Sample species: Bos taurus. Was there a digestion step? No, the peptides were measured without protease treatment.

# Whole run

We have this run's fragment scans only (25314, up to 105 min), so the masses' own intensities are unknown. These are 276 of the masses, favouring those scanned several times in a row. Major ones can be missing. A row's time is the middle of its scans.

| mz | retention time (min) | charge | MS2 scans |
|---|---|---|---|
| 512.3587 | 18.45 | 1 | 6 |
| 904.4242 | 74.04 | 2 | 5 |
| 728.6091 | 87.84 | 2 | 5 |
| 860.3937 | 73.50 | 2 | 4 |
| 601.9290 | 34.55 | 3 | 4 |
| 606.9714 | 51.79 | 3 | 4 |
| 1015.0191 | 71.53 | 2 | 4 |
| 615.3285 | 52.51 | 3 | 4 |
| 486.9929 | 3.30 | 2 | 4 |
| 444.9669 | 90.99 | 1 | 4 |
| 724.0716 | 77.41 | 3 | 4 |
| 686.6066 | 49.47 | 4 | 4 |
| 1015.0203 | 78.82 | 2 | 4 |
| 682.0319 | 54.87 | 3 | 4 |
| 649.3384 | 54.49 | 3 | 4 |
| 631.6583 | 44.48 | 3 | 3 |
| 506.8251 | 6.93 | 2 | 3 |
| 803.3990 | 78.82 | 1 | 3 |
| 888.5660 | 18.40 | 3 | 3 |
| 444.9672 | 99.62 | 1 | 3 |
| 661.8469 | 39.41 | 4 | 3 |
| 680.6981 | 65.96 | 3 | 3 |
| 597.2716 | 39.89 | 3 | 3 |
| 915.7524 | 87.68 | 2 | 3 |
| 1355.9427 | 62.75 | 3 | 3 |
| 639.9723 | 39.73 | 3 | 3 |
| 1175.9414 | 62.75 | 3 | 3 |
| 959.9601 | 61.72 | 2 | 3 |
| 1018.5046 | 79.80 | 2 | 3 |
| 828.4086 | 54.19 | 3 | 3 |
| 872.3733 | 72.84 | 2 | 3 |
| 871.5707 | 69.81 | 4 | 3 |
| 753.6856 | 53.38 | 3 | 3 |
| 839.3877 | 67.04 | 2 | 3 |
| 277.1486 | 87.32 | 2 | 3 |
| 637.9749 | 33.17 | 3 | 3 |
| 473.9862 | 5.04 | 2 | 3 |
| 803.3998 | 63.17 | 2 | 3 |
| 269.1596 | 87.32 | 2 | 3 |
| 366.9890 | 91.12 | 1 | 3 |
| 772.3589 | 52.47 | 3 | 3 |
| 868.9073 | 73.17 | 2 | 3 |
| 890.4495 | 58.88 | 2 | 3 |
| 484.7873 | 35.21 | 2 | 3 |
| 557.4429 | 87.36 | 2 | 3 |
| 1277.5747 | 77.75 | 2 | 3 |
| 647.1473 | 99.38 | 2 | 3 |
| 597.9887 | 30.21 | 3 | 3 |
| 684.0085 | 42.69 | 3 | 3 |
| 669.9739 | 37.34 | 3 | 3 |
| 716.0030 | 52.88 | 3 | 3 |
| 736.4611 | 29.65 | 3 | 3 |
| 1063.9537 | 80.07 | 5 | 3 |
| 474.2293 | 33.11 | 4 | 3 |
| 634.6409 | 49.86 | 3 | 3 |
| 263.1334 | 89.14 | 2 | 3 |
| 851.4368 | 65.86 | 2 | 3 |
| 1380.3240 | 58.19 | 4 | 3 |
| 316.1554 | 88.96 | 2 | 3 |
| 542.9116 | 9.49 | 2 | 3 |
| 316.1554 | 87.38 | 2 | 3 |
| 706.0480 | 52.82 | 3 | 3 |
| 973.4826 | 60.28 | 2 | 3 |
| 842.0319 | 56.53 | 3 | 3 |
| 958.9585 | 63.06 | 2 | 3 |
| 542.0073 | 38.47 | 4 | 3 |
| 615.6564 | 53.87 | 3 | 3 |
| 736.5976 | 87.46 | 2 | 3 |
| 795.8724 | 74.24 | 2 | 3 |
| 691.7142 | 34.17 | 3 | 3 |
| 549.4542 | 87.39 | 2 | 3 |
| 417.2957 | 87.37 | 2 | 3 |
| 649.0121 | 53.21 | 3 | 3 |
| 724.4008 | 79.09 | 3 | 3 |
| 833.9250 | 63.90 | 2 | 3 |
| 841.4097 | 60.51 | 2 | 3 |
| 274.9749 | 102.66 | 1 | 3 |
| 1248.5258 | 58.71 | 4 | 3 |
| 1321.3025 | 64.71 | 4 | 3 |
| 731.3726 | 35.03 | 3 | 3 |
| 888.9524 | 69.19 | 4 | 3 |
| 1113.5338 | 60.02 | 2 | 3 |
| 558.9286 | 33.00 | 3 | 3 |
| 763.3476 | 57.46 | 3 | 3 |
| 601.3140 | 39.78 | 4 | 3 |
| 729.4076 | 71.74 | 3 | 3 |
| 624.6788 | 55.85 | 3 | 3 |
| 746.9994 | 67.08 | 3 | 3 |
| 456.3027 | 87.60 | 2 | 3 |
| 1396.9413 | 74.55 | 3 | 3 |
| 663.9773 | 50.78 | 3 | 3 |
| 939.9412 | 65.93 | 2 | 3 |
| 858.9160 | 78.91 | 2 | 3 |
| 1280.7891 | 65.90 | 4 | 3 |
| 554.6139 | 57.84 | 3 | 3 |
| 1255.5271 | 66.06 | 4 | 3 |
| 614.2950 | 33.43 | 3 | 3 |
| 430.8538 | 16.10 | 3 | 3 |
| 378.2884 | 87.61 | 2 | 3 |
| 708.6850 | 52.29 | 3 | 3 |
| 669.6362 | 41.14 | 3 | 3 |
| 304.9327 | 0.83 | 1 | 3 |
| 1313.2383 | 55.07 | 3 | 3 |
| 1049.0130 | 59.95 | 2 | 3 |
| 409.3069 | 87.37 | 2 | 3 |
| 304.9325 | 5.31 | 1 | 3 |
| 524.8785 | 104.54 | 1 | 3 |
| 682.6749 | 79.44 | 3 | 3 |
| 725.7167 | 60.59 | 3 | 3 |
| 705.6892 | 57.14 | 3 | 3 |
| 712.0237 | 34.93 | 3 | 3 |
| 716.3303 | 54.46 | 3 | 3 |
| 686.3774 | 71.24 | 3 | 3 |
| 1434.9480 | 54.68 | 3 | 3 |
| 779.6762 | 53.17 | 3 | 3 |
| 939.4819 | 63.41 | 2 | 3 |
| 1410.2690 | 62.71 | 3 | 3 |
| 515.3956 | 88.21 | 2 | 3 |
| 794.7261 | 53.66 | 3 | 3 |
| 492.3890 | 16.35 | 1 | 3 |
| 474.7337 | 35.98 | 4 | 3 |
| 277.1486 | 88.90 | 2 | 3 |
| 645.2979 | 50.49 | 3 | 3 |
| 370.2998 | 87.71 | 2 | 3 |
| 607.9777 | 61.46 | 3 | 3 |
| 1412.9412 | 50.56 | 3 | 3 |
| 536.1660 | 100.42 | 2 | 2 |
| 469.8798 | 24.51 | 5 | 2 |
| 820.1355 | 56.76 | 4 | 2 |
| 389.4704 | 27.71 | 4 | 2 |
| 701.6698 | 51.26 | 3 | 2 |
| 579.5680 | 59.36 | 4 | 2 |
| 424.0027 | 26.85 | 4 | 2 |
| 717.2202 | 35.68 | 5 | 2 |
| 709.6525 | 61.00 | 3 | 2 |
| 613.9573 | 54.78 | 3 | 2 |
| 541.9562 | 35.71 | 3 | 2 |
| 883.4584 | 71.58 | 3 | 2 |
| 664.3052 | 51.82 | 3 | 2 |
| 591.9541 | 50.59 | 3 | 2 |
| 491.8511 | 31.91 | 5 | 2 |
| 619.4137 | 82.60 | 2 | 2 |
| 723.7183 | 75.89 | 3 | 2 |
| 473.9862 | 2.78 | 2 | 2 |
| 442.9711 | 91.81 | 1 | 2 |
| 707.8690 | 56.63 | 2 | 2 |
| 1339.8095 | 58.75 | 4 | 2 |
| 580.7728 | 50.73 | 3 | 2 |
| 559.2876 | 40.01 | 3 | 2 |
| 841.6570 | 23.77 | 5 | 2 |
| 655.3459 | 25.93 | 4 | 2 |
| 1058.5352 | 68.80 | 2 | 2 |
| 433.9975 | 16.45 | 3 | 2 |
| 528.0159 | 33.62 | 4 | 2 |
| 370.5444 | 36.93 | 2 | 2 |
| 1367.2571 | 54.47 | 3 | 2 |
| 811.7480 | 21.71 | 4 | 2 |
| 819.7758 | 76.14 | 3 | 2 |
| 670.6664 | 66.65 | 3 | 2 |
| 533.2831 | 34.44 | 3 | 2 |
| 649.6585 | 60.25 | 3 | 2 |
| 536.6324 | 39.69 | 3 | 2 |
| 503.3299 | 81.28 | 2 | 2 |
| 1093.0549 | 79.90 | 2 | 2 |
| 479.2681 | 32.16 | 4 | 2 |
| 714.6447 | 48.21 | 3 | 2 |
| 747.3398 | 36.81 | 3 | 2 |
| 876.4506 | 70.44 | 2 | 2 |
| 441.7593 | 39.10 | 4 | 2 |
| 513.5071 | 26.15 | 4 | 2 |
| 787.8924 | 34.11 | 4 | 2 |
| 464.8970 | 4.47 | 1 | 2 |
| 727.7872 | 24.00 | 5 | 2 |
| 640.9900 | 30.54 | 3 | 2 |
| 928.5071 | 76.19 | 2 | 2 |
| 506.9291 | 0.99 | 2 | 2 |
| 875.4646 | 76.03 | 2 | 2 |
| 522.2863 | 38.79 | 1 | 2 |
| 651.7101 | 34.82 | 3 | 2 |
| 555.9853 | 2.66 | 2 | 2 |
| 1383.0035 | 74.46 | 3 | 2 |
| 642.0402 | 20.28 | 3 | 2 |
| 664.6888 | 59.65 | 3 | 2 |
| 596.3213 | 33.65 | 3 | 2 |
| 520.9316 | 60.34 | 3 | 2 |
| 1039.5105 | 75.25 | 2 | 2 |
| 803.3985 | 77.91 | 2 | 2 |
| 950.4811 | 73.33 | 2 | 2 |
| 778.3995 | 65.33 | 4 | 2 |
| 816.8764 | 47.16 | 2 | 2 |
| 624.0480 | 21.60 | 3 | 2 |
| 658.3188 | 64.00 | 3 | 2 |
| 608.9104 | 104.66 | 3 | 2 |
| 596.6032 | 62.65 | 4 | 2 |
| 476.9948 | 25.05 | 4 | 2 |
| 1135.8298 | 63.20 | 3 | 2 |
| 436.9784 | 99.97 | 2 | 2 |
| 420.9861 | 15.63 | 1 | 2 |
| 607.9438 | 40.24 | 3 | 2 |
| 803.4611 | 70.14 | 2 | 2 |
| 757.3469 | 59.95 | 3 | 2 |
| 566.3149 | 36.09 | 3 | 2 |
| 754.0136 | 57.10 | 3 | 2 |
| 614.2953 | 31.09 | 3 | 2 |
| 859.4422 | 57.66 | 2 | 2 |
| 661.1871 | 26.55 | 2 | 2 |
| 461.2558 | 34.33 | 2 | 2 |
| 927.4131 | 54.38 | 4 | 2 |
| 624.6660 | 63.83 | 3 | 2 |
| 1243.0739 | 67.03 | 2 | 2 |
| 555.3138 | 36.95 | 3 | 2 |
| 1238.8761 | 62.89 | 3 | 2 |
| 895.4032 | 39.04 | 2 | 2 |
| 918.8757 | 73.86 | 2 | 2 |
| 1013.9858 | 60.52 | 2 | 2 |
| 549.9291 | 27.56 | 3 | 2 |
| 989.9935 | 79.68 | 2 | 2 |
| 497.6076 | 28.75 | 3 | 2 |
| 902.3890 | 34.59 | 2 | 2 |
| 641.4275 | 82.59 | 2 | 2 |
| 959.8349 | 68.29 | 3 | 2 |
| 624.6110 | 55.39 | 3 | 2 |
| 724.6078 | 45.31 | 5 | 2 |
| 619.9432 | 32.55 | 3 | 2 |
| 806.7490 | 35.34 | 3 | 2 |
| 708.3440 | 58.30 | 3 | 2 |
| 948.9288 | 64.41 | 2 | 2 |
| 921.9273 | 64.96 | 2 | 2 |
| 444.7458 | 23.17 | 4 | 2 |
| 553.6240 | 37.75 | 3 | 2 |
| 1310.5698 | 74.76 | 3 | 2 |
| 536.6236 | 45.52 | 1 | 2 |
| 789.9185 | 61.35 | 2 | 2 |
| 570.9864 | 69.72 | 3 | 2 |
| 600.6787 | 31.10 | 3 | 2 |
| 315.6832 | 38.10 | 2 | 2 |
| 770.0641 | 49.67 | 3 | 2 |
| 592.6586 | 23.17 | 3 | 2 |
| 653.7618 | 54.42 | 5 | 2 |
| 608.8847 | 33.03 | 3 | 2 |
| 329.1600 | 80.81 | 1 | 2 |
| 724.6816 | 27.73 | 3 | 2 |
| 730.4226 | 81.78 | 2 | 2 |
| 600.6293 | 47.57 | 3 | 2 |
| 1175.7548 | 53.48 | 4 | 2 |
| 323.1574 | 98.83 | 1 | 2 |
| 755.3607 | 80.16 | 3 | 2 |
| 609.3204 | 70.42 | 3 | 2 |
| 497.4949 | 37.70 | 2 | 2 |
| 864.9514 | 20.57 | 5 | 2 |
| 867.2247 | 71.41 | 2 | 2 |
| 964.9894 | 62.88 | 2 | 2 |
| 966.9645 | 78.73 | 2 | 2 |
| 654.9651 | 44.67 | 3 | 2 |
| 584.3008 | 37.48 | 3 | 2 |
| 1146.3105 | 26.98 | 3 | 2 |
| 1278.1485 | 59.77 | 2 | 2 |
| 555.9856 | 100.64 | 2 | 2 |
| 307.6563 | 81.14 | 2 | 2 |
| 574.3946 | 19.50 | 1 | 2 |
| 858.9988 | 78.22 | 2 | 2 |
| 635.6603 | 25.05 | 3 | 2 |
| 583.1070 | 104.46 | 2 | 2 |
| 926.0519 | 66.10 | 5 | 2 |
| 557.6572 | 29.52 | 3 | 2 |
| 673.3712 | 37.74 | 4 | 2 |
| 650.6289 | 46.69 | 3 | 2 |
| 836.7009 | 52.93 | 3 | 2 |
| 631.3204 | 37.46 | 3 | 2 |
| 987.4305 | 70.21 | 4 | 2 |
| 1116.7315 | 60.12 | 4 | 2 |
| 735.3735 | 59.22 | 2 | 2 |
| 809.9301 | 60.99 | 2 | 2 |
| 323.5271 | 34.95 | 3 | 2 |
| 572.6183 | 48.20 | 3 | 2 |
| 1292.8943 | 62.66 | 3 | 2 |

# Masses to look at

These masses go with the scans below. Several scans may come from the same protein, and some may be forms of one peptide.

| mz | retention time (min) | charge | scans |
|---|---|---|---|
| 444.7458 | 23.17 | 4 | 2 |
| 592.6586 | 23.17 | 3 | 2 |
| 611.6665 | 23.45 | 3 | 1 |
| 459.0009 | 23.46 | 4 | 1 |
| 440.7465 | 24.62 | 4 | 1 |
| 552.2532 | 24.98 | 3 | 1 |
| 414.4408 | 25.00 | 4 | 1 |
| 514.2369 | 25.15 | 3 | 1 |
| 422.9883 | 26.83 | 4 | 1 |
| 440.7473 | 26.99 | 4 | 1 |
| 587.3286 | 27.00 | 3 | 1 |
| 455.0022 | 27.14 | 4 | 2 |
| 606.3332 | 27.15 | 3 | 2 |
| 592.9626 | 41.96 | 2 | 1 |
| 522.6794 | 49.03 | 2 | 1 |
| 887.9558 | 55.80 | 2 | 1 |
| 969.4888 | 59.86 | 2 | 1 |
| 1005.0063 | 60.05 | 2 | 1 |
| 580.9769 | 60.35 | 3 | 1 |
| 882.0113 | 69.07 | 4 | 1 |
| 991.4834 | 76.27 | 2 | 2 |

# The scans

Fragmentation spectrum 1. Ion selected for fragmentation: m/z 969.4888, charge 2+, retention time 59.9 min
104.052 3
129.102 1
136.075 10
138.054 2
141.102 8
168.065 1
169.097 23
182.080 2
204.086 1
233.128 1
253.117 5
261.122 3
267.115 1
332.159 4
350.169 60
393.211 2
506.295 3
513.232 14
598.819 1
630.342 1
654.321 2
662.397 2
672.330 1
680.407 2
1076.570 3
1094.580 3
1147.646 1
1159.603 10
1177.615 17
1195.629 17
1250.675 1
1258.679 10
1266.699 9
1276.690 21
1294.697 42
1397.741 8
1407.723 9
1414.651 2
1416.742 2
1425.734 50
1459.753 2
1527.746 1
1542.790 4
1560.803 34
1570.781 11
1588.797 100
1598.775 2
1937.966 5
Top candidate: EPIAIRPTSETVMYPAY
Assignment confidence: near certain
Fragment ions: 1588.80 [b14]; 350.17 [y3]; 1425.73 [b13]; 1294.70 [b12]; 1560.80 [a14]; 169.10 [int. PA]; 1276.69 [b12-18]; 1195.63 [b11]; 1177.62 [b11-18]; 513.23 [y4]; 1570.78 [b14-18]; 136.08 [Imm-Y]; 1407.72 [b13-18]; 1266.70 [a12]; 141.10 [int. PA-28]; 1397.74 [a13]; 253.12 [y2]; 1937.97 [prec]; 332.16 [y3-18]; 506.30 [b5-18]; 261.12 [int. YP]; 104.05 [Imm-M]; 1076.57 [b10-18]; 1094.58 [b10]; 680.41 [b6]; 1598.78 [y14]; 393.21 [b4-18]; 1414.65 [y12]; 182.08 [y1]; 662.40 [b6-18]; 233.13 [int. YP-28]; 1527.75 [y13]

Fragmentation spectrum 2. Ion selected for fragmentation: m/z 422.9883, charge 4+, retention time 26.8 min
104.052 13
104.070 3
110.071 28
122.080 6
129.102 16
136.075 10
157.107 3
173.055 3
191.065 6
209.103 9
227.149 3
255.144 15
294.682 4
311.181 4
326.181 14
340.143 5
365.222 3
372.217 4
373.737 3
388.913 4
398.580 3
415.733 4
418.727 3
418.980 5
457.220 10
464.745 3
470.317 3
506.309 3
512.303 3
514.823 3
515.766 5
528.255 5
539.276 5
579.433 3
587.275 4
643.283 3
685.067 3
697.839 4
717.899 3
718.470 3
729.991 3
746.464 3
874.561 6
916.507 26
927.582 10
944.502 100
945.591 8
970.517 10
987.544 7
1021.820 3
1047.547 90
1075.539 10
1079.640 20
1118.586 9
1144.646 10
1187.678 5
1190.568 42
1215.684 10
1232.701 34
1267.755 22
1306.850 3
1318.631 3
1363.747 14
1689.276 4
Top candidate: KRGKYIKATDAMAHV
Assignment confidence: near certain
Fragment ions: 1232.70 [b11]; 110.07 [Imm-H]; 255.14 [y2]; 1363.75 [b12]; 326.18 [y3]; 104.05 [Imm-M]; 1215.68 [b11-17]; 136.08 [Imm-Y]; 1144.65 [b10-17]; 457.22 [y4]; 927.58 [b8-18]; 945.59 [b8]; 874.56 [b7]; 528.26 [y5]; 418.98 [prec-17^4 13C]; 340.14 [int. MAH]; 746.46 [b6]; 514.82 [b9-18^2]; 643.28 [y6]; 227.15 [b4-17^2]; 717.90 [b13^2]; 718.47 [a6]; 470.32 [b4]; 418.73 [prec-17^4]; 365.22 [b6-17^2]; 373.74 [b6^2]

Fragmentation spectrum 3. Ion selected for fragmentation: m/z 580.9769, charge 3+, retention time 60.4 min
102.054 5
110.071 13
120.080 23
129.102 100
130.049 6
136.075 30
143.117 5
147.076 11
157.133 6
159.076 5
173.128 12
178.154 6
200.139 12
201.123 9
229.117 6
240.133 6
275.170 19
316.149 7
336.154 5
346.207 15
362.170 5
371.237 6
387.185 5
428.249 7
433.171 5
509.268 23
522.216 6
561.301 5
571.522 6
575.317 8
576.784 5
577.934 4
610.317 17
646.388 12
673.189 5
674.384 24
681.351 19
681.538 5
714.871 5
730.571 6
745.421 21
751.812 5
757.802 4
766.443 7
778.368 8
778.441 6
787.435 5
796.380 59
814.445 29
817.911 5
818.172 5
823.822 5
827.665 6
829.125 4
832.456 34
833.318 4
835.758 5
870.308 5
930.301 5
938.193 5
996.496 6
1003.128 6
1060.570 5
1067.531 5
Top candidate: ALKDFVASIDATYAKQ
Assignment confidence: near certain
Fragment ions: 796.38 [y7]; 832.46 [b8]; 136.08 [Imm-Y]; 814.45 [b8-18]; 674.38 [b6]; 509.27 [y4]; 120.08 [Imm-F]; 745.42 [b7]; 681.35 [y6]; 275.17 [y2]; 610.32 [y5]; 346.21 [y3]; 200.14 [int. AK]; 646.39 [a6]; 173.13 [int. SI-28]; 147.08 [y1]; 201.12 [int. SI]; 778.37 [y7-18]; 575.32 [b5]; 428.25 [b4]; 316.15 [int. SID]; 229.12 [int. ID]; 996.50 [y9]; 157.13 [a2]; 130.05 [y1-17]; 1060.57 [b10]; 159.08 [int. AS]; 336.15 [int. ATY]; 387.19 [int. ASID]; 362.17 [int. DFV]; 1067.53 [y10]

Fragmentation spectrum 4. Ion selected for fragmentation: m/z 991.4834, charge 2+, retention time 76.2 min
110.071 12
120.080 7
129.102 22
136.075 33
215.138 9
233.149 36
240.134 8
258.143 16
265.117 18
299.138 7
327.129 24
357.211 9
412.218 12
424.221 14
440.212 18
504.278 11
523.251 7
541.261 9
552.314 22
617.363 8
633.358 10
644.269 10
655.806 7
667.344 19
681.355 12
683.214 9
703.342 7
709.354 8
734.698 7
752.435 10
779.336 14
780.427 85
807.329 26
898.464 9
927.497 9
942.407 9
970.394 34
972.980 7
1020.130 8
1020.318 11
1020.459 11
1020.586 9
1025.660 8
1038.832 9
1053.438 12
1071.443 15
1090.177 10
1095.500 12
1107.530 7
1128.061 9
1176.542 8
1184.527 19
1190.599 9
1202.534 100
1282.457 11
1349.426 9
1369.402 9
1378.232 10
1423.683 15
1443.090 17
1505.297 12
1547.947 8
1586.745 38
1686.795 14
Top candidate: VEKFYIPGGDITCYYTL
Assignment confidence: very likely
Fragment ions: 1202.53 [y11]; 780.43 [b6]; 1586.75 [b14]; 233.15 [y2]; 136.08 [Imm-Y]; 327.13 [int. YY]; 552.31 [int. KFYI]; 667.34 [b5]; 1184.53 [y11-18]; 440.21 [int. PGGDI]; 265.12 [int. YT]; 258.14 [int. EK]; 1423.68 [b13]; 424.22 [int. FYI]; 504.28 [b4]; 752.44 [a6]; 644.27 [y5-18]; 215.14 [y2-18]; 357.21 [b3]; 541.26 [y4-18]; 240.13 [int. EK-18]; 703.34 [b13-18^2]; 120.08 [Imm-F]; 299.14 [int. YY-28]

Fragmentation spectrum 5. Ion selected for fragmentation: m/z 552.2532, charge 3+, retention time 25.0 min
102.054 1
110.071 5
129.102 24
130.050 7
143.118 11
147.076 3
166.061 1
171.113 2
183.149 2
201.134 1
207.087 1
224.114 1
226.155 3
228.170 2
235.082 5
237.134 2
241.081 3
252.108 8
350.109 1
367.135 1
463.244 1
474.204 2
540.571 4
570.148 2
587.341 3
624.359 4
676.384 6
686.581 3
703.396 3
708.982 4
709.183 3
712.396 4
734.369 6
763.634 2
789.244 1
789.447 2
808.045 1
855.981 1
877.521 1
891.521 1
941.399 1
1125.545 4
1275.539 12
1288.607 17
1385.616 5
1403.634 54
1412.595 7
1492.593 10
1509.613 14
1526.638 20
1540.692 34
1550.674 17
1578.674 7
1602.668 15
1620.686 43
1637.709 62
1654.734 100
Top candidate: NHDYYLDRDGRCK
Assignment confidence: near certain
Fragment ions: 1654.73 [prec]; 1403.63 [y11]; 1540.69 [y12]; 129.10 [y1-18]; 1288.61 [y10]; 252.11 [b2]; 734.37 [y6]; 235.08 [b2-17]; 110.07 [Imm-H]; 1385.62 [y11-18]; 1125.55 [y9]; 224.11 [a2]; 367.14 [b3]; 463.24 [y4]; 350.11 [b3-17]

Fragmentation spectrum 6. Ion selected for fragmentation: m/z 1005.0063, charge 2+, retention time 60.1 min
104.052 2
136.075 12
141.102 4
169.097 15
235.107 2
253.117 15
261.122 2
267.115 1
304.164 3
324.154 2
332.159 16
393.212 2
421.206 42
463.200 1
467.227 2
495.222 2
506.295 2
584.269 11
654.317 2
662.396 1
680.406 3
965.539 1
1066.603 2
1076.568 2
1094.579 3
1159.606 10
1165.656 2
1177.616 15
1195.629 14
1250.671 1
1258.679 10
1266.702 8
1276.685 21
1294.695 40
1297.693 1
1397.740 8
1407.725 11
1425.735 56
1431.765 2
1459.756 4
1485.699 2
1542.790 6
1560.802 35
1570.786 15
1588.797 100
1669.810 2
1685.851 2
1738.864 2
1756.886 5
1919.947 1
Against scan 1, the neutral mass is about 71.04 Da heavier. Recurring here: that scan's b6, b10, b11, b12, b13 and b14. Shifted by that mass: that scan's y1 to 253.12 (y2 here), y2 to 324.15 (y3 here), y3 to 421.21 (y4 here), y4 to 584.27 (y5 here), y12 to 1485.70 (y13 here).
Top candidate: EPIAIRPTSETVMYPAYA
Assignment confidence: near certain
Fragment ions: 1588.80 [b14]; 1425.74 [b13]; 421.21 [y4]; 1294.70 [b12]; 1560.80 [a14]; 1276.69 [b12-18]; 332.16 [int. YPA]; 253.12 [y2]; 1177.62 [b11-18]; 1570.79 [b14-18]; 169.10 [int. PA]; 1195.63 [b11]; 136.08 [Imm-Y]; 584.27 [y5]; 1407.73 [b13-18]; 1397.74 [a13]; 1266.70 [a12]; 1756.89 [b16]; 141.10 [int. PA-28]; 1094.58 [b10]; 680.41 [b6]; 261.12 [int. YP]; 1738.86 [b16-18]; 1485.70 [y13]; 324.15 [y3]; 506.30 [b5-18]; 1685.85 [b15]; 1669.81 [y15]; 393.21 [b4-18]; 495.22 [int. TVMY]; 1076.57 [b10-18]; 104.05 [Imm-M]; 235.11 [y2-18]; 463.20 [int. MYPA]; 662.40 [b6-18]; 965.54 [b9]; 1919.95 [b17]

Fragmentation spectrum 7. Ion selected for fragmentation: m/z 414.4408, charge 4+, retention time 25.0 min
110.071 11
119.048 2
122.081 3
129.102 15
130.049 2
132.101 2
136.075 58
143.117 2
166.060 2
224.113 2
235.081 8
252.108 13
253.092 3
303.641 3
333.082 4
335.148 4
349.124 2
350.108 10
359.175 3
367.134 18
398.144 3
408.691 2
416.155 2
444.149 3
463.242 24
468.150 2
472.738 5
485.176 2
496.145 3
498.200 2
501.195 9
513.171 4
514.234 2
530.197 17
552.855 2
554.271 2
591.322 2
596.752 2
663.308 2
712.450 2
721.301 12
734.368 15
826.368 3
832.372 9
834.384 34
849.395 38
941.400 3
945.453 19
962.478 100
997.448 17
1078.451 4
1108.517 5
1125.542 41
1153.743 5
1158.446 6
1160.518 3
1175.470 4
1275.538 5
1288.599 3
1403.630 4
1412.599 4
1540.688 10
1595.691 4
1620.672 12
The same neutral mass as scan 5, in a different charge state and at about the same time. Shared peaks include that scan's b2, b3, y4, y6, y9, y10, y11 and y12.
Top candidate: NHDYYLDRDGRCK
Assignment confidence: near certain
Fragment ions: 962.48 [y8]; 136.08 [Imm-Y]; 1125.54 [y9]; 849.40 [y7]; 463.24 [y4]; 945.45 [y8-17]; 367.13 [b3]; 530.20 [b4]; 734.37 [y6]; 129.10 [y1-18]; 252.11 [b2]; 110.07 [Imm-H]; 1540.69 [y12]; 350.11 [b3-17]; 832.37 [y7-17]; 235.08 [b2-17]; 472.74 [y8-18^2]; 1108.52 [y9-17]; 513.17 [b4-17]; 1403.63 [y11]; 1175.47 [b9-17]; 1288.60 [y10]; 359.18 [y6-17^2]; 253.09 [int. HD]; 596.75 [b9^2]; 349.12 [b3-18]; 416.16 [int. HDY]; 224.11 [a2]; 514.23 [y12^3]; 554.27 [y9-18^2]

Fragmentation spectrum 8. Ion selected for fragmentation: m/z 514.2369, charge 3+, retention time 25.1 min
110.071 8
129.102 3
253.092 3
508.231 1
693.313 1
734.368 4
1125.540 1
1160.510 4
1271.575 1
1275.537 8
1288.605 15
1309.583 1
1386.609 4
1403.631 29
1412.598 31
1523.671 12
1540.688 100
Relative to scan 7, this peptide measures about 114.05 Da lighter. Recurring here: that scan's y6, y9, y10 and y11. Shifted by that mass: scan 7's b3 to 253.09 (b2 here).
Top candidate: HDYYLDRDGRCK
Assignment confidence: very likely
Fragment ions: 1540.69 [prec]; 1403.63 [y11]; 1288.61 [y10]; 110.07 [Imm-H]; 1386.61 [y11-17]; 734.37 [y6]; 253.09 [b2]; 129.10 [y1-18]; 1271.58 [y10-17]; 508.23 [prec-18^3]; 1125.54 [y9]; 693.31 [y11-18^2]

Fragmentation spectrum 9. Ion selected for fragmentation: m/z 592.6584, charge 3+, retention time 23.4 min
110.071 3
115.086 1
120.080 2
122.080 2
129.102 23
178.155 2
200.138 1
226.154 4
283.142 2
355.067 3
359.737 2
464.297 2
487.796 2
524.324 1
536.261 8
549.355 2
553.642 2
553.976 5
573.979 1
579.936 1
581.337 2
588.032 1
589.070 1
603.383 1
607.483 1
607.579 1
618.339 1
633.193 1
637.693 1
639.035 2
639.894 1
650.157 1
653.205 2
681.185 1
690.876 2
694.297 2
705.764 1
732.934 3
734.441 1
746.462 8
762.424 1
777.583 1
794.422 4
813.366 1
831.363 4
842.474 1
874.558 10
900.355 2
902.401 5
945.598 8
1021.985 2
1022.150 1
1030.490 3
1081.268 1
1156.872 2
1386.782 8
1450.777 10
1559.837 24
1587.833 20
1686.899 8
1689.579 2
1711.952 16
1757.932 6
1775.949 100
Compared with scan 2, this peptide measures about 87.03 Da heavier. Shared peaks include that scan's b6, b7 and b8. Shifted by that mass: scan 2's b12 to 1450.78 (b13 here).
Top candidate: KRGKYIKATDAM[+15.9949]AHVA
Assignment confidence: very likely
Fragment ions: 1775.95 [prec]; 1559.84 [a14]; 1587.83 [b14]; 874.56 [b7]; 1450.78 [b13]; 746.46 [b6]; 945.60 [b8]; 1686.90 [b15]; 1386.78 [b13-64]; 902.40 [y9]; 831.36 [y8]; 794.42 [b14^2]; 110.07 [Imm-H]; 1030.49 [y10]; 581.34 [b10^2]; 464.30 [b8-18^2]

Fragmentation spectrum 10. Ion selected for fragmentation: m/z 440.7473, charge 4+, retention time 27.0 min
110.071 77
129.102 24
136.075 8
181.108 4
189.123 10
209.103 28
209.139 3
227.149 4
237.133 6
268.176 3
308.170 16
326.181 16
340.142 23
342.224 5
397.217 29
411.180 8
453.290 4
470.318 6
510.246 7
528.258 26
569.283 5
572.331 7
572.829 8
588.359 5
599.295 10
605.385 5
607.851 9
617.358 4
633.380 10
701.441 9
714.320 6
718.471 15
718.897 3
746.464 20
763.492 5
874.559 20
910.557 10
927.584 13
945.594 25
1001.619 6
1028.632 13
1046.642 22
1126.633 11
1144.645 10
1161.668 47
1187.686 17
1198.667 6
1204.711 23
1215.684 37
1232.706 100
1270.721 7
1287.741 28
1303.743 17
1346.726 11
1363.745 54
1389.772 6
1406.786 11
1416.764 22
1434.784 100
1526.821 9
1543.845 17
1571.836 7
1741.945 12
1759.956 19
Against scan 9, this peptide measures about 15.99 Da lighter. The peaks in common include scan 9's b6, b7 and b8. Moved by the same mass: scan 9's b13 to 1434.78, b14 to 1571.84.
Top candidate: KRGKYIKATDAMAHVA
Assignment confidence: near certain
Fragment ions: 1434.78 [b13]; 1232.71 [b11]; 110.07 [Imm-H]; 1363.75 [b12]; 1161.67 [b10]; 1215.68 [b11-17]; 397.22 [y4]; 209.10 [int. AH]; 528.26 [y5]; 945.59 [b8]; 340.14 [int. MAH]; 1204.71 [a11]; 1046.64 [b9]; 1416.76 [b13-18]; 874.56 [b7]; 746.46 [b6]; 1759.96 [prec]; 1543.85 [a14]; 326.18 [y3]; 308.17 [y3-18]; 718.47 [a6]; 1028.63 [b9-18]; 927.58 [b8-18]; 1406.79 [a13]; 1346.73 [b12-17]; 189.12 [y2]; 633.38 [b5]; 1144.65 [b10-17]; 599.30 [y6]; 607.85 [b11-18^2]; 572.83 [b10-17^2]; 136.08 [Imm-Y]; 411.18 [int. AMAH]; 572.33 [b10-18^2]; 1571.84 [b14]; 714.32 [y7]; 237.13 [int. HV]; 470.32 [b4]; 342.22 [b3]; 605.39 [a5]; 227.15 [b4-17^2]; 453.29 [b4-17]; 181.11 [int. AH-28]; 268.18 [b2-17]; 209.14 [int. HV-28]

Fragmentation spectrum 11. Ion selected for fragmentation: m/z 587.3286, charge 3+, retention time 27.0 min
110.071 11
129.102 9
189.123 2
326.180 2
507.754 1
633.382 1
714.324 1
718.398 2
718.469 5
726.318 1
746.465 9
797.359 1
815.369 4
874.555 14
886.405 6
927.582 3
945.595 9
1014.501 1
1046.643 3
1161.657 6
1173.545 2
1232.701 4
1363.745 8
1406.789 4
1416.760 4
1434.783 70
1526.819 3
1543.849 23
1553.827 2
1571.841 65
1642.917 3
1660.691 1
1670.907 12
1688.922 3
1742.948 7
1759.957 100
Same neutral mass as scan 10, in a different charge state and at about the same time. Shared peaks include that scan's b9, b11, b12, b13, b14, y2, y3 and y7.
Top candidate: KRGKYIKATDAMAHVA
Assignment confidence: near certain
Fragment ions: 1759.96 [prec]; 1434.78 [b13]; 1571.84 [b14]; 1543.85 [a14]; 874.56 [b7]; 1670.91 [b15]; 110.07 [Imm-H]; 945.60 [b8]; 746.47 [b6]; 1363.75 [b12]; 886.41 [y9]; 718.47 [a6]; 1406.79 [a13]; 1416.76 [b13-18]; 815.37 [y8]; 1232.70 [b11]; 1642.92 [a15]; 1046.64 [b9]; 927.58 [b8-18]; 1553.83 [b14-18]; 326.18 [y3]; 189.12 [y2]; 633.38 [b5]; 797.36 [y8-18]; 1014.50 [y10]; 507.75 [y10^2]; 714.32 [y7]

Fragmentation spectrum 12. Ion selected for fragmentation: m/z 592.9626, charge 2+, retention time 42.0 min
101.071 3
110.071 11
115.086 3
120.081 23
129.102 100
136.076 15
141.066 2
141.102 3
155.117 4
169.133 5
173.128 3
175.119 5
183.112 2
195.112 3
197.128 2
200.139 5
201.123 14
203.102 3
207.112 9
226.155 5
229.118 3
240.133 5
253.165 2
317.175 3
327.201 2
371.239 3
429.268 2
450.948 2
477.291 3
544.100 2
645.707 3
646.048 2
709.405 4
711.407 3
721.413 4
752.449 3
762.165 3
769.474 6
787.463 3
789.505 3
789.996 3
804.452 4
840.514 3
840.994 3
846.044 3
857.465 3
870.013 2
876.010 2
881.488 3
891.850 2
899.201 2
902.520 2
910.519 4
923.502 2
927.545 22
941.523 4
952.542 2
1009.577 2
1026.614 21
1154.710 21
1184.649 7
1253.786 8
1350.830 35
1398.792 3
Top candidate: no confident match

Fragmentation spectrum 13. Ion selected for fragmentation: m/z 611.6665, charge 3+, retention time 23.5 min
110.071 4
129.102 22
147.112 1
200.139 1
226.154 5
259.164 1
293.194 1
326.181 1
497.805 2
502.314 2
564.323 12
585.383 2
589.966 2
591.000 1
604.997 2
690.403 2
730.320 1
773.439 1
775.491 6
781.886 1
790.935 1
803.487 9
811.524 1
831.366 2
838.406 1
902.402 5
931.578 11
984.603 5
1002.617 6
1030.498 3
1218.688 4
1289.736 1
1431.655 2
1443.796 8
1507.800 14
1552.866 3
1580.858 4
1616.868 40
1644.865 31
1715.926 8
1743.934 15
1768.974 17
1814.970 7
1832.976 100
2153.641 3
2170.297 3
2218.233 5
Relative to scan 9, the neutral mass is about 57.02 Da heavier. The peaks in common include scan 9's y8, y9 and y10. Moved by the same mass: scan 9's b6 to 803.49 (b7 here), b7 to 931.58 (b8 here), b8 to 1002.62 (b9 here), b13 to 1507.80 (b14 here), b14 to 1644.87 (b15 here).
Top candidate: GKRGKYIKATDAM[+15.9949]AHVA
Assignment confidence: near certain
Fragment ions: 1832.98 [prec]; 1616.87 [a15]; 1644.87 [b15]; 1743.93 [b16]; 1507.80 [b14]; 931.58 [b8]; 803.49 [b7]; 1715.93 [a16]; 1443.80 [b14-64]; 775.49 [a7]; 1002.62 [b9]; 902.40 [y9]; 984.60 [b9-18]; 110.07 [Imm-H]; 1218.69 [b11]; 1580.86 [b15-64]; 1030.50 [y10]; 831.37 [y8]; 690.40 [b6]; 838.41 [y9-64]; 1289.74 [b12]; 326.18 [y3]; 730.32 [y7]

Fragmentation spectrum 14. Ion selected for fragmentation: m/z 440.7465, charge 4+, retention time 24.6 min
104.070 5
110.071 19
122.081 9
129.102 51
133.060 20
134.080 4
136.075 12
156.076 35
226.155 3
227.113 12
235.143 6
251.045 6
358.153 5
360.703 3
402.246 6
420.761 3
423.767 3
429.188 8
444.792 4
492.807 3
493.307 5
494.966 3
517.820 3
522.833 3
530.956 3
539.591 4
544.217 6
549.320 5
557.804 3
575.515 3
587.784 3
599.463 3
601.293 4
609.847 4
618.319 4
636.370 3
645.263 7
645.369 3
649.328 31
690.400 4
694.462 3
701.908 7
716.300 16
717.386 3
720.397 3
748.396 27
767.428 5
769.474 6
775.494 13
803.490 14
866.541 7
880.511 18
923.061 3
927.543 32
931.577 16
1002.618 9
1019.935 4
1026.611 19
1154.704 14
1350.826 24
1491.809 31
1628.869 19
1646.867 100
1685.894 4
Top candidate: IGKRGKYIKATDAMAH
Assignment confidence: near certain
Fragment ions: 1646.87 [y15]; 156.08 [y1]; 1628.87 [y15-18]; 110.07 [Imm-H]; 716.30 [y7]; 803.49 [b7]; 775.49 [a7]; 136.08 [Imm-Y]; 227.11 [y2]; 429.19 [y4]; 701.91 [b13^2]; 645.26 [y6]; 544.22 [y5]; 402.25 [b7^2]; 358.15 [y3]; 767.43 [b14^2]; 522.83 [b9^2]

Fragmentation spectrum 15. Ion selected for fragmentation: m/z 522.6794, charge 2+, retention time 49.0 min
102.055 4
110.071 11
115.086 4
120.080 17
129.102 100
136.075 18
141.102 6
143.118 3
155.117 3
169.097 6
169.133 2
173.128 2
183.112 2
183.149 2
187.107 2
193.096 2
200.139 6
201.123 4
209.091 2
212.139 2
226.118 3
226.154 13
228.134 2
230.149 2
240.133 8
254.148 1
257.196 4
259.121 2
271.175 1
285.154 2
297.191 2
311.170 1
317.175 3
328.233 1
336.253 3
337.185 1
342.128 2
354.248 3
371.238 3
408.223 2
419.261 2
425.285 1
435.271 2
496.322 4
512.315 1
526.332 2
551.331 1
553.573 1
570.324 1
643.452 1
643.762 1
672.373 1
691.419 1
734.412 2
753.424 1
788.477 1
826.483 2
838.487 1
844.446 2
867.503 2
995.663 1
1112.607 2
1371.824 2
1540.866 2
Top candidate: no confident match

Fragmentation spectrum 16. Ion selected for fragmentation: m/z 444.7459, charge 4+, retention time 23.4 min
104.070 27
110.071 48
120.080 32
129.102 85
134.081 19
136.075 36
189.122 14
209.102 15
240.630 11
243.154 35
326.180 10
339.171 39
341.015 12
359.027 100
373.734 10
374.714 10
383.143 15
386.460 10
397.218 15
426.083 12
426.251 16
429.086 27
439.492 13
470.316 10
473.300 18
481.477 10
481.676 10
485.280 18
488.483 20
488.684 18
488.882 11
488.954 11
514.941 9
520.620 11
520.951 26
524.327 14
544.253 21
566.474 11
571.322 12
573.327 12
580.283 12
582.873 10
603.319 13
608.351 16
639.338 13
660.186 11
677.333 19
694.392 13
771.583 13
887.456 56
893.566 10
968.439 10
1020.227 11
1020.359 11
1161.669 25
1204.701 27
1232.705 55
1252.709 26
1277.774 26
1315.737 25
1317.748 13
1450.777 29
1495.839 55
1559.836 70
Against scan 11, the neutral mass is about 15.99 Da heavier. The peaks in common include scan 11's b11, y2 and y3. Shifted by that mass: that scan's b13 to 1450.78.
Top candidate: KRGKYIKATDAM[+15.9949]AHVA
Assignment confidence: near certain
Fragment ions: 1232.71 [b11]; 110.07 [Imm-H]; 136.08 [Imm-Y]; 1450.78 [b13]; 1161.67 [b10]; 1315.74 [b12-64]; 544.25 [y5]; 473.30 [b8^2]; 397.22 [y4]; 189.12 [y2]; 470.32 [b4]; 373.73 [b6^2]; 326.18 [y3]

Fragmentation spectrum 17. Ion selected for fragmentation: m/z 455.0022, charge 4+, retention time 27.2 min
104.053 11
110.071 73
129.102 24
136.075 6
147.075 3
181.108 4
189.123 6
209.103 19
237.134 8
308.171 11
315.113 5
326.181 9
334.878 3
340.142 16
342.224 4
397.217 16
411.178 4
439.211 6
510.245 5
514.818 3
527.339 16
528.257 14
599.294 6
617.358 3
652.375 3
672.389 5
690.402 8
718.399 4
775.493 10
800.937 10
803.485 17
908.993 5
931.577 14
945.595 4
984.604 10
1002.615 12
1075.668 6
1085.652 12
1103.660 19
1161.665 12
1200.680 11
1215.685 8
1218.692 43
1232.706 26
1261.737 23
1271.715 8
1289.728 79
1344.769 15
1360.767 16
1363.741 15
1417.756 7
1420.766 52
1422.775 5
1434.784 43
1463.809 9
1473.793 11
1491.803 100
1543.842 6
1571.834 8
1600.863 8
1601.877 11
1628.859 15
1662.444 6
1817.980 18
Compared with scan 13, the neutral mass is about 16.00 Da lighter. Shared peaks include that scan's b6, b7, b8, b9, b11, b12 and y3. Moved by the same mass: that scan's b14 to 1491.80, b15 to 1628.86.
Top candidate: GKRGKYIKATDAMAHVA
Assignment confidence: near certain
Fragment ions: 1491.80 [b14]; 1289.73 [b12]; 110.07 [Imm-H]; 1420.77 [b13]; 1218.69 [b11]; 1261.74 [a12]; 209.10 [int. AH]; 1103.66 [b10]; 803.49 [b7]; 340.14 [int. MAH]; 527.34 [b5]; 397.22 [y4]; 1628.86 [b15]; 528.26 [y5]; 931.58 [b8]; 1085.65 [b10-18]; 1002.62 [b9]; 1473.79 [b14-18]; 308.17 [y3-18]; 1200.68 [b11-18]; 104.05 [Imm-M]; 1601.88 [a15 13C]; 775.49 [a7]; 984.60 [b9-18]; 1463.81 [a14]; 326.18 [y3]; 1271.72 [b12-18]; 1600.86 [a15]; 690.40 [b6]; 237.13 [int. HV]; 136.08 [Imm-Y]; 189.12 [y2]; 1075.67 [a10]; 439.21 [int. MAHV]; 599.29 [y6]; 908.99 [prec^2]; 672.39 [b6-18]; 181.11 [int. AH-28]; 342.22 [b3]; 411.18 [int. AMAH]; 334.88 [b9^3]

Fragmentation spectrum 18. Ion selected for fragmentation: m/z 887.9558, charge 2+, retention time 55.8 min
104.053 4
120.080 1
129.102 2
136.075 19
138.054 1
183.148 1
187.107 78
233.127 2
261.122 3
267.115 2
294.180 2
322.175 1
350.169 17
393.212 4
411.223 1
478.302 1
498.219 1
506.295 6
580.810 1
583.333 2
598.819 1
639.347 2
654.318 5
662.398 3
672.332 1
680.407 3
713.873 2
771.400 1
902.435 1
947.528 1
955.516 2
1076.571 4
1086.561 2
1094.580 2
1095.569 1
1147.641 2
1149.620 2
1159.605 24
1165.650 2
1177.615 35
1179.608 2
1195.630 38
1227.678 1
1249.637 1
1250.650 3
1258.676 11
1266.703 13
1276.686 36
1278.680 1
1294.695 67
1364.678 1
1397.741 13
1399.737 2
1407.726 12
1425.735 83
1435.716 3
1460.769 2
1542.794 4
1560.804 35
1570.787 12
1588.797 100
Against scan 1, the neutral mass is about 163.07 Da lighter. Recurring here: that scan's b6, b10, b11, b12, b13 and b14. Shifted by that mass: scan 1's y3 to 187.11 (y2 here), y4 to 350.17 (y3 here), y13 to 1364.68 (y12 here), y14 to 1435.72 (y13 here).
Top candidate: EPIAIRPTSETVMYPA
Assignment confidence: near certain
Fragment ions: 1588.80 [b14]; 1425.74 [b13]; 187.11 [y2]; 1294.70 [b12]; 1195.63 [b11]; 1276.69 [b12-18]; 1560.80 [a14]; 1177.62 [b11-18]; 136.08 [Imm-Y]; 350.17 [y3]; 1266.70 [a12]; 1397.74 [a13]; 1570.79 [b14-18]; 1407.73 [b13-18]; 506.30 [b5-18]; 1076.57 [b10-18]; 393.21 [b4-18]; 104.05 [Imm-M]; 680.41 [b6]; 261.12 [int. YP]; 662.40 [b6-18]; 1435.72 [y13]; 1094.58 [b10]; 233.13 [int. YP-28]; 1364.68 [y12]; 411.22 [b4]; 322.18 [b3-18]; 947.53 [b9-18]

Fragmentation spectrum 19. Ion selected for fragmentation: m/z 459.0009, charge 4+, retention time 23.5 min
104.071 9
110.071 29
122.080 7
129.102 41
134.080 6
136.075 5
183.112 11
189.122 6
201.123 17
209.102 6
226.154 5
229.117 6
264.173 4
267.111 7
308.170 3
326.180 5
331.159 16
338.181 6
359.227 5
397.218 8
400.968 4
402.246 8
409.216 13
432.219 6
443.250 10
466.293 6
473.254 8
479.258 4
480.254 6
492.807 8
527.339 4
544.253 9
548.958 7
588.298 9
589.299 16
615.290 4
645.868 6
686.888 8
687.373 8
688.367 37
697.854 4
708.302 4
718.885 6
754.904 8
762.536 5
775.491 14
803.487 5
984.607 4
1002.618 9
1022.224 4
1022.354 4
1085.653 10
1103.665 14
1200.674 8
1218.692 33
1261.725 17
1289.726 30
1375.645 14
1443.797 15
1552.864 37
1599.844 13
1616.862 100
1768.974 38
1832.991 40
The same neutral mass as scan 13, at another charge and at about the same time. Recurring here: that scan's b7, b9, b11, b12 and y3.
Top candidate: GKRGKYIKATDAM[+15.9949]AHVA
Assignment confidence: near certain
Fragment ions: 1218.69 [b11]; 1289.73 [b12]; 110.07 [Imm-H]; 1261.73 [a12]; 1443.80 [b14-64]; 1103.67 [b10]; 775.49 [a7]; 1085.65 [b10-18]; 1002.62 [b9]; 544.25 [y5]; 397.22 [y4]; 402.25 [b7^2]; 1200.67 [b11-18]; 492.81 [b9-18^2]; 548.96 [b15^3]; 466.29 [b8^2]; 718.89 [b13^2]; 189.12 [y2]; 480.25 [y5-64]; 326.18 [y3]; 136.08 [Imm-Y]; 803.49 [b7]; 264.17 [b5^2]; 984.61 [b9-18]; 615.29 [y6]; 527.34 [b5]; 308.17 [y3-18]

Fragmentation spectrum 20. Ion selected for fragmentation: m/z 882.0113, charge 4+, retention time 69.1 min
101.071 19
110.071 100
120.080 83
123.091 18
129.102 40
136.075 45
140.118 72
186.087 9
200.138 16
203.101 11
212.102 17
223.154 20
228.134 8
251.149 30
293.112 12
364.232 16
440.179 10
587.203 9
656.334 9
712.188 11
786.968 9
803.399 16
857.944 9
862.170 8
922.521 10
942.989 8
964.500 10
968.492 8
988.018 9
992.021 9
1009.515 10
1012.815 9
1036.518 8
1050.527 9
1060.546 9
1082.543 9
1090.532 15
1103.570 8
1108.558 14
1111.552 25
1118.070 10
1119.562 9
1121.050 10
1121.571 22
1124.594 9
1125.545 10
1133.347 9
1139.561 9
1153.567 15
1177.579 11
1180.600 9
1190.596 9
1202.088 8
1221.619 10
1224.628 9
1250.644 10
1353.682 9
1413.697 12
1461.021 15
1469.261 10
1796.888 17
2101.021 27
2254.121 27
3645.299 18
Top candidate: not identified

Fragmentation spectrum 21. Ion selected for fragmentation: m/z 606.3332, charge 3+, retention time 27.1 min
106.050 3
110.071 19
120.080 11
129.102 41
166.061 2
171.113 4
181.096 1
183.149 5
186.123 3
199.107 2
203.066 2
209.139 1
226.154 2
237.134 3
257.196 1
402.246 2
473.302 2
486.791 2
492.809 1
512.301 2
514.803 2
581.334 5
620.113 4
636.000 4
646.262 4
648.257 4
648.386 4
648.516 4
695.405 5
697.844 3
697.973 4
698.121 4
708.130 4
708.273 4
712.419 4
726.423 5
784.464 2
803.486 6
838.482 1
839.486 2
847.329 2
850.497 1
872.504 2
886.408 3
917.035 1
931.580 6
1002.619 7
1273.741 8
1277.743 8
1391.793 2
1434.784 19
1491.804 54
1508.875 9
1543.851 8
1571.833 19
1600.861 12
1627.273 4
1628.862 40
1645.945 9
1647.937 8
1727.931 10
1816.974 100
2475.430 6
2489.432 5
Same neutral mass as scan 17, at another charge and at about the same time. Shared peaks include scan 17's b7, b8, b9, b14 and b15.
Top candidate: GKRGKYIKATDAMAHVA
Assignment confidence: very likely
Fragment ions: 1816.97 [prec]; 1491.80 [b14]; 1628.86 [b15]; 110.07 [Imm-H]; 1600.86 [a15]; 1727.93 [b16]; 1002.62 [b9]; 931.58 [b8]; 803.49 [b7]; 171.11 [y2-18]; 186.12 [b2]; 886.41 [y9]; 402.25 [b7^2]; 492.81 [b9-18^2]

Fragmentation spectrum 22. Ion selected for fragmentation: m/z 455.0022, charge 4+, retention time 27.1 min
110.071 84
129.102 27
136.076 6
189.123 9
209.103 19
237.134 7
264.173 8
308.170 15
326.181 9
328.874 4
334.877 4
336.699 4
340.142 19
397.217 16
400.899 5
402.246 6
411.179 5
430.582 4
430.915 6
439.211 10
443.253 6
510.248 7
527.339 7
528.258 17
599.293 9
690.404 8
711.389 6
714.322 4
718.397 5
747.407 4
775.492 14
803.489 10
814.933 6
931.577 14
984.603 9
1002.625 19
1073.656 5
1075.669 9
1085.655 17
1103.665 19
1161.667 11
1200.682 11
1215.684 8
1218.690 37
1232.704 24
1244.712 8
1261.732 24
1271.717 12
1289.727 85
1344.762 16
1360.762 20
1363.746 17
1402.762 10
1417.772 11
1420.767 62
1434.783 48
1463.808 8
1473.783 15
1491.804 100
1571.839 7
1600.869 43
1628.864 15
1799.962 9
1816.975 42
The same precursor as scan 17 and at about the same time. Shared peaks include that scan's b13, b14, b15, y2, y3, y4, y5 and y6.
Top candidate: GKRGKYIKATDAMAHVA
Assignment confidence: near certain
Fragment ions: 1491.80 [b14]; 1289.73 [b12]; 110.07 [Imm-H]; 1420.77 [b13]; 1600.87 [a15]; 1816.98 [prec]; 1218.69 [b11]; 1261.73 [a12]; 340.14 [int. MAH]; 1002.63 [b9]; 209.10 [int. AH]; 1103.67 [b10]; 528.26 [y5]; 1085.66 [b10-18]; 397.22 [y4]; 308.17 [y3-18]; 1628.86 [b15]; 1473.78 [b14-18]; 931.58 [b8]; 775.49 [a7]; 1271.72 [b12-18]; 1200.68 [b11-18]; 1402.76 [b13-18]; 439.21 [int. MAHV]; 803.49 [b7]; 189.12 [y2]; 984.60 [b9-18]; 1075.67 [a10]; 326.18 [y3]; 599.29 [y6]; 690.40 [b6]; 1463.81 [a14]; 264.17 [b5^2]; 237.13 [int. HV]; 527.34 [b5]; 814.93 [b15^2]; 430.92 [b12^3 13C]; 402.25 [b7^2]; 136.08 [Imm-Y]; 411.18 [int. AMAH]; 714.32 [y7]; 430.58 [b12^3]; 336.70 [b6-18^2]; 334.88 [b9^3]

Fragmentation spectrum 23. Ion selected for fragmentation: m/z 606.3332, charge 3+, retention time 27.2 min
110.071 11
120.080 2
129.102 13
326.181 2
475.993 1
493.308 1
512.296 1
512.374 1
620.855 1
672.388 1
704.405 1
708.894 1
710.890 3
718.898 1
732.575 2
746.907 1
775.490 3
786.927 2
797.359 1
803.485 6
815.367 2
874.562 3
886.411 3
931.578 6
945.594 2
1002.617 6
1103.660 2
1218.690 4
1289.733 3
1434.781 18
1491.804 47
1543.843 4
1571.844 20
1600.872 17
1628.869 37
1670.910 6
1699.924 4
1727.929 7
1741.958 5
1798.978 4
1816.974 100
The same precursor as scan 21 and at about the same time. Shared peaks include that scan's b7, b8, b9, b14, b15, b16 and y9.
Top candidate: GKRGKYIKATDAMAHVA
Assignment confidence: near certain
Fragment ions: 1816.97 [prec]; 1491.80 [b14]; 1628.87 [b15]; 1600.87 [a15]; 110.07 [Imm-H]; 1727.93 [b16]; 803.49 [b7]; 931.58 [b8]; 1002.62 [b9]; 1741.96 [y16-18]; 1699.92 [a16]; 1218.69 [b11]; 775.49 [a7]; 1289.73 [b12]; 886.41 [y9]; 710.89 [b13^2]; 1103.66 [b10]; 326.18 [y3]; 815.37 [y8]; 797.36 [y8-18]; 672.39 [b6-18]

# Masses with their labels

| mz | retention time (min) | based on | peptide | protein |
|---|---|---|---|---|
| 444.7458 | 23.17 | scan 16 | KRGKYIKATDAM[+15.9949]AHVA | FAHD2B (or a close relative) |
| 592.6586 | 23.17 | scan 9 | KRGKYIKATDAM[+15.9949]AHVA | FAHD2B (or a close relative) |
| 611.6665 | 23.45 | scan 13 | GKRGKYIKATDAM[+15.9949]AHVA | FAHD2B (or a close relative) |
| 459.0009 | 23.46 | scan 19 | GKRGKYIKATDAM[+15.9949]AHVA | FAHD2B (or a close relative) |
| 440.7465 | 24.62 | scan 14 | IGKRGKYIKATDAMAH | FAHD2B (or a close relative) |
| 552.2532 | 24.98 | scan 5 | NHDYYLDRDGRCK | TNFRSF8 |
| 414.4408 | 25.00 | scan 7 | NHDYYLDRDGRCK | TNFRSF8 |
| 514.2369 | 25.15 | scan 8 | HDYYLDRDGRCK | TNFRSF8 |
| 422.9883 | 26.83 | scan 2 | KRGKYIKATDAMAHV | FAHD2B (or a close relative) |
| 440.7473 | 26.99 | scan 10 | KRGKYIKATDAMAHVA | FAHD2B (or a close relative) |
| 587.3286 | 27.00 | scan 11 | KRGKYIKATDAMAHVA | FAHD2B (or a close relative) |
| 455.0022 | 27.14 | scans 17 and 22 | GKRGKYIKATDAMAHVA | FAHD2B (or a close relative) |
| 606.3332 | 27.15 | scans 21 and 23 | GKRGKYIKATDAMAHVA | FAHD2B (or a close relative) |
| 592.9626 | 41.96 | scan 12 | unassigned | - |
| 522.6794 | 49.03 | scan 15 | unassigned | - |
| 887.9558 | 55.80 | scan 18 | EPIAIRPTSETVMYPA | EPRS1 |
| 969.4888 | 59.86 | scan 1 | EPIAIRPTSETVMYPAY | EPRS1 |
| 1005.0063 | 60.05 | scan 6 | EPIAIRPTSETVMYPAYA | EPRS1 |
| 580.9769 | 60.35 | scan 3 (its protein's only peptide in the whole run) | ALKDFVASIDATYAKQ | MCM3 (rests on one peptide) |
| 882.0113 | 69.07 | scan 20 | unassigned | - |
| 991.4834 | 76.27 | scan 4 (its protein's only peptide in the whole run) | VEKFYIPGGDITCYYTL | CALCOCO2 (rests on one peptide) |

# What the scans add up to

- Scans 1, 6 and 18: 3 peptides of Bifunctional glutamate/proline--tRNA ligase (EPRS1, A0AAA9TMZ2). These scans cover residues 1120-1137 of its 1518 residues.
- Scans 2, 9, 10, 11, 13, 14, 16, 17, 19, 21, 22 and 23: 4 peptides of Oxaloacetate tautomerase FAHD2B, mitochondrial (FAHD2B, Q2KIB0). These scans cover residues 166-183 of its 314 residues. Each could also come from a close relative.
- Scans 5, 7 and 8: 2 peptides of TNF receptor superfamily member 8 (TNFRSF8, F1N0U5). These scans cover residues 243-255 of its 596 residues.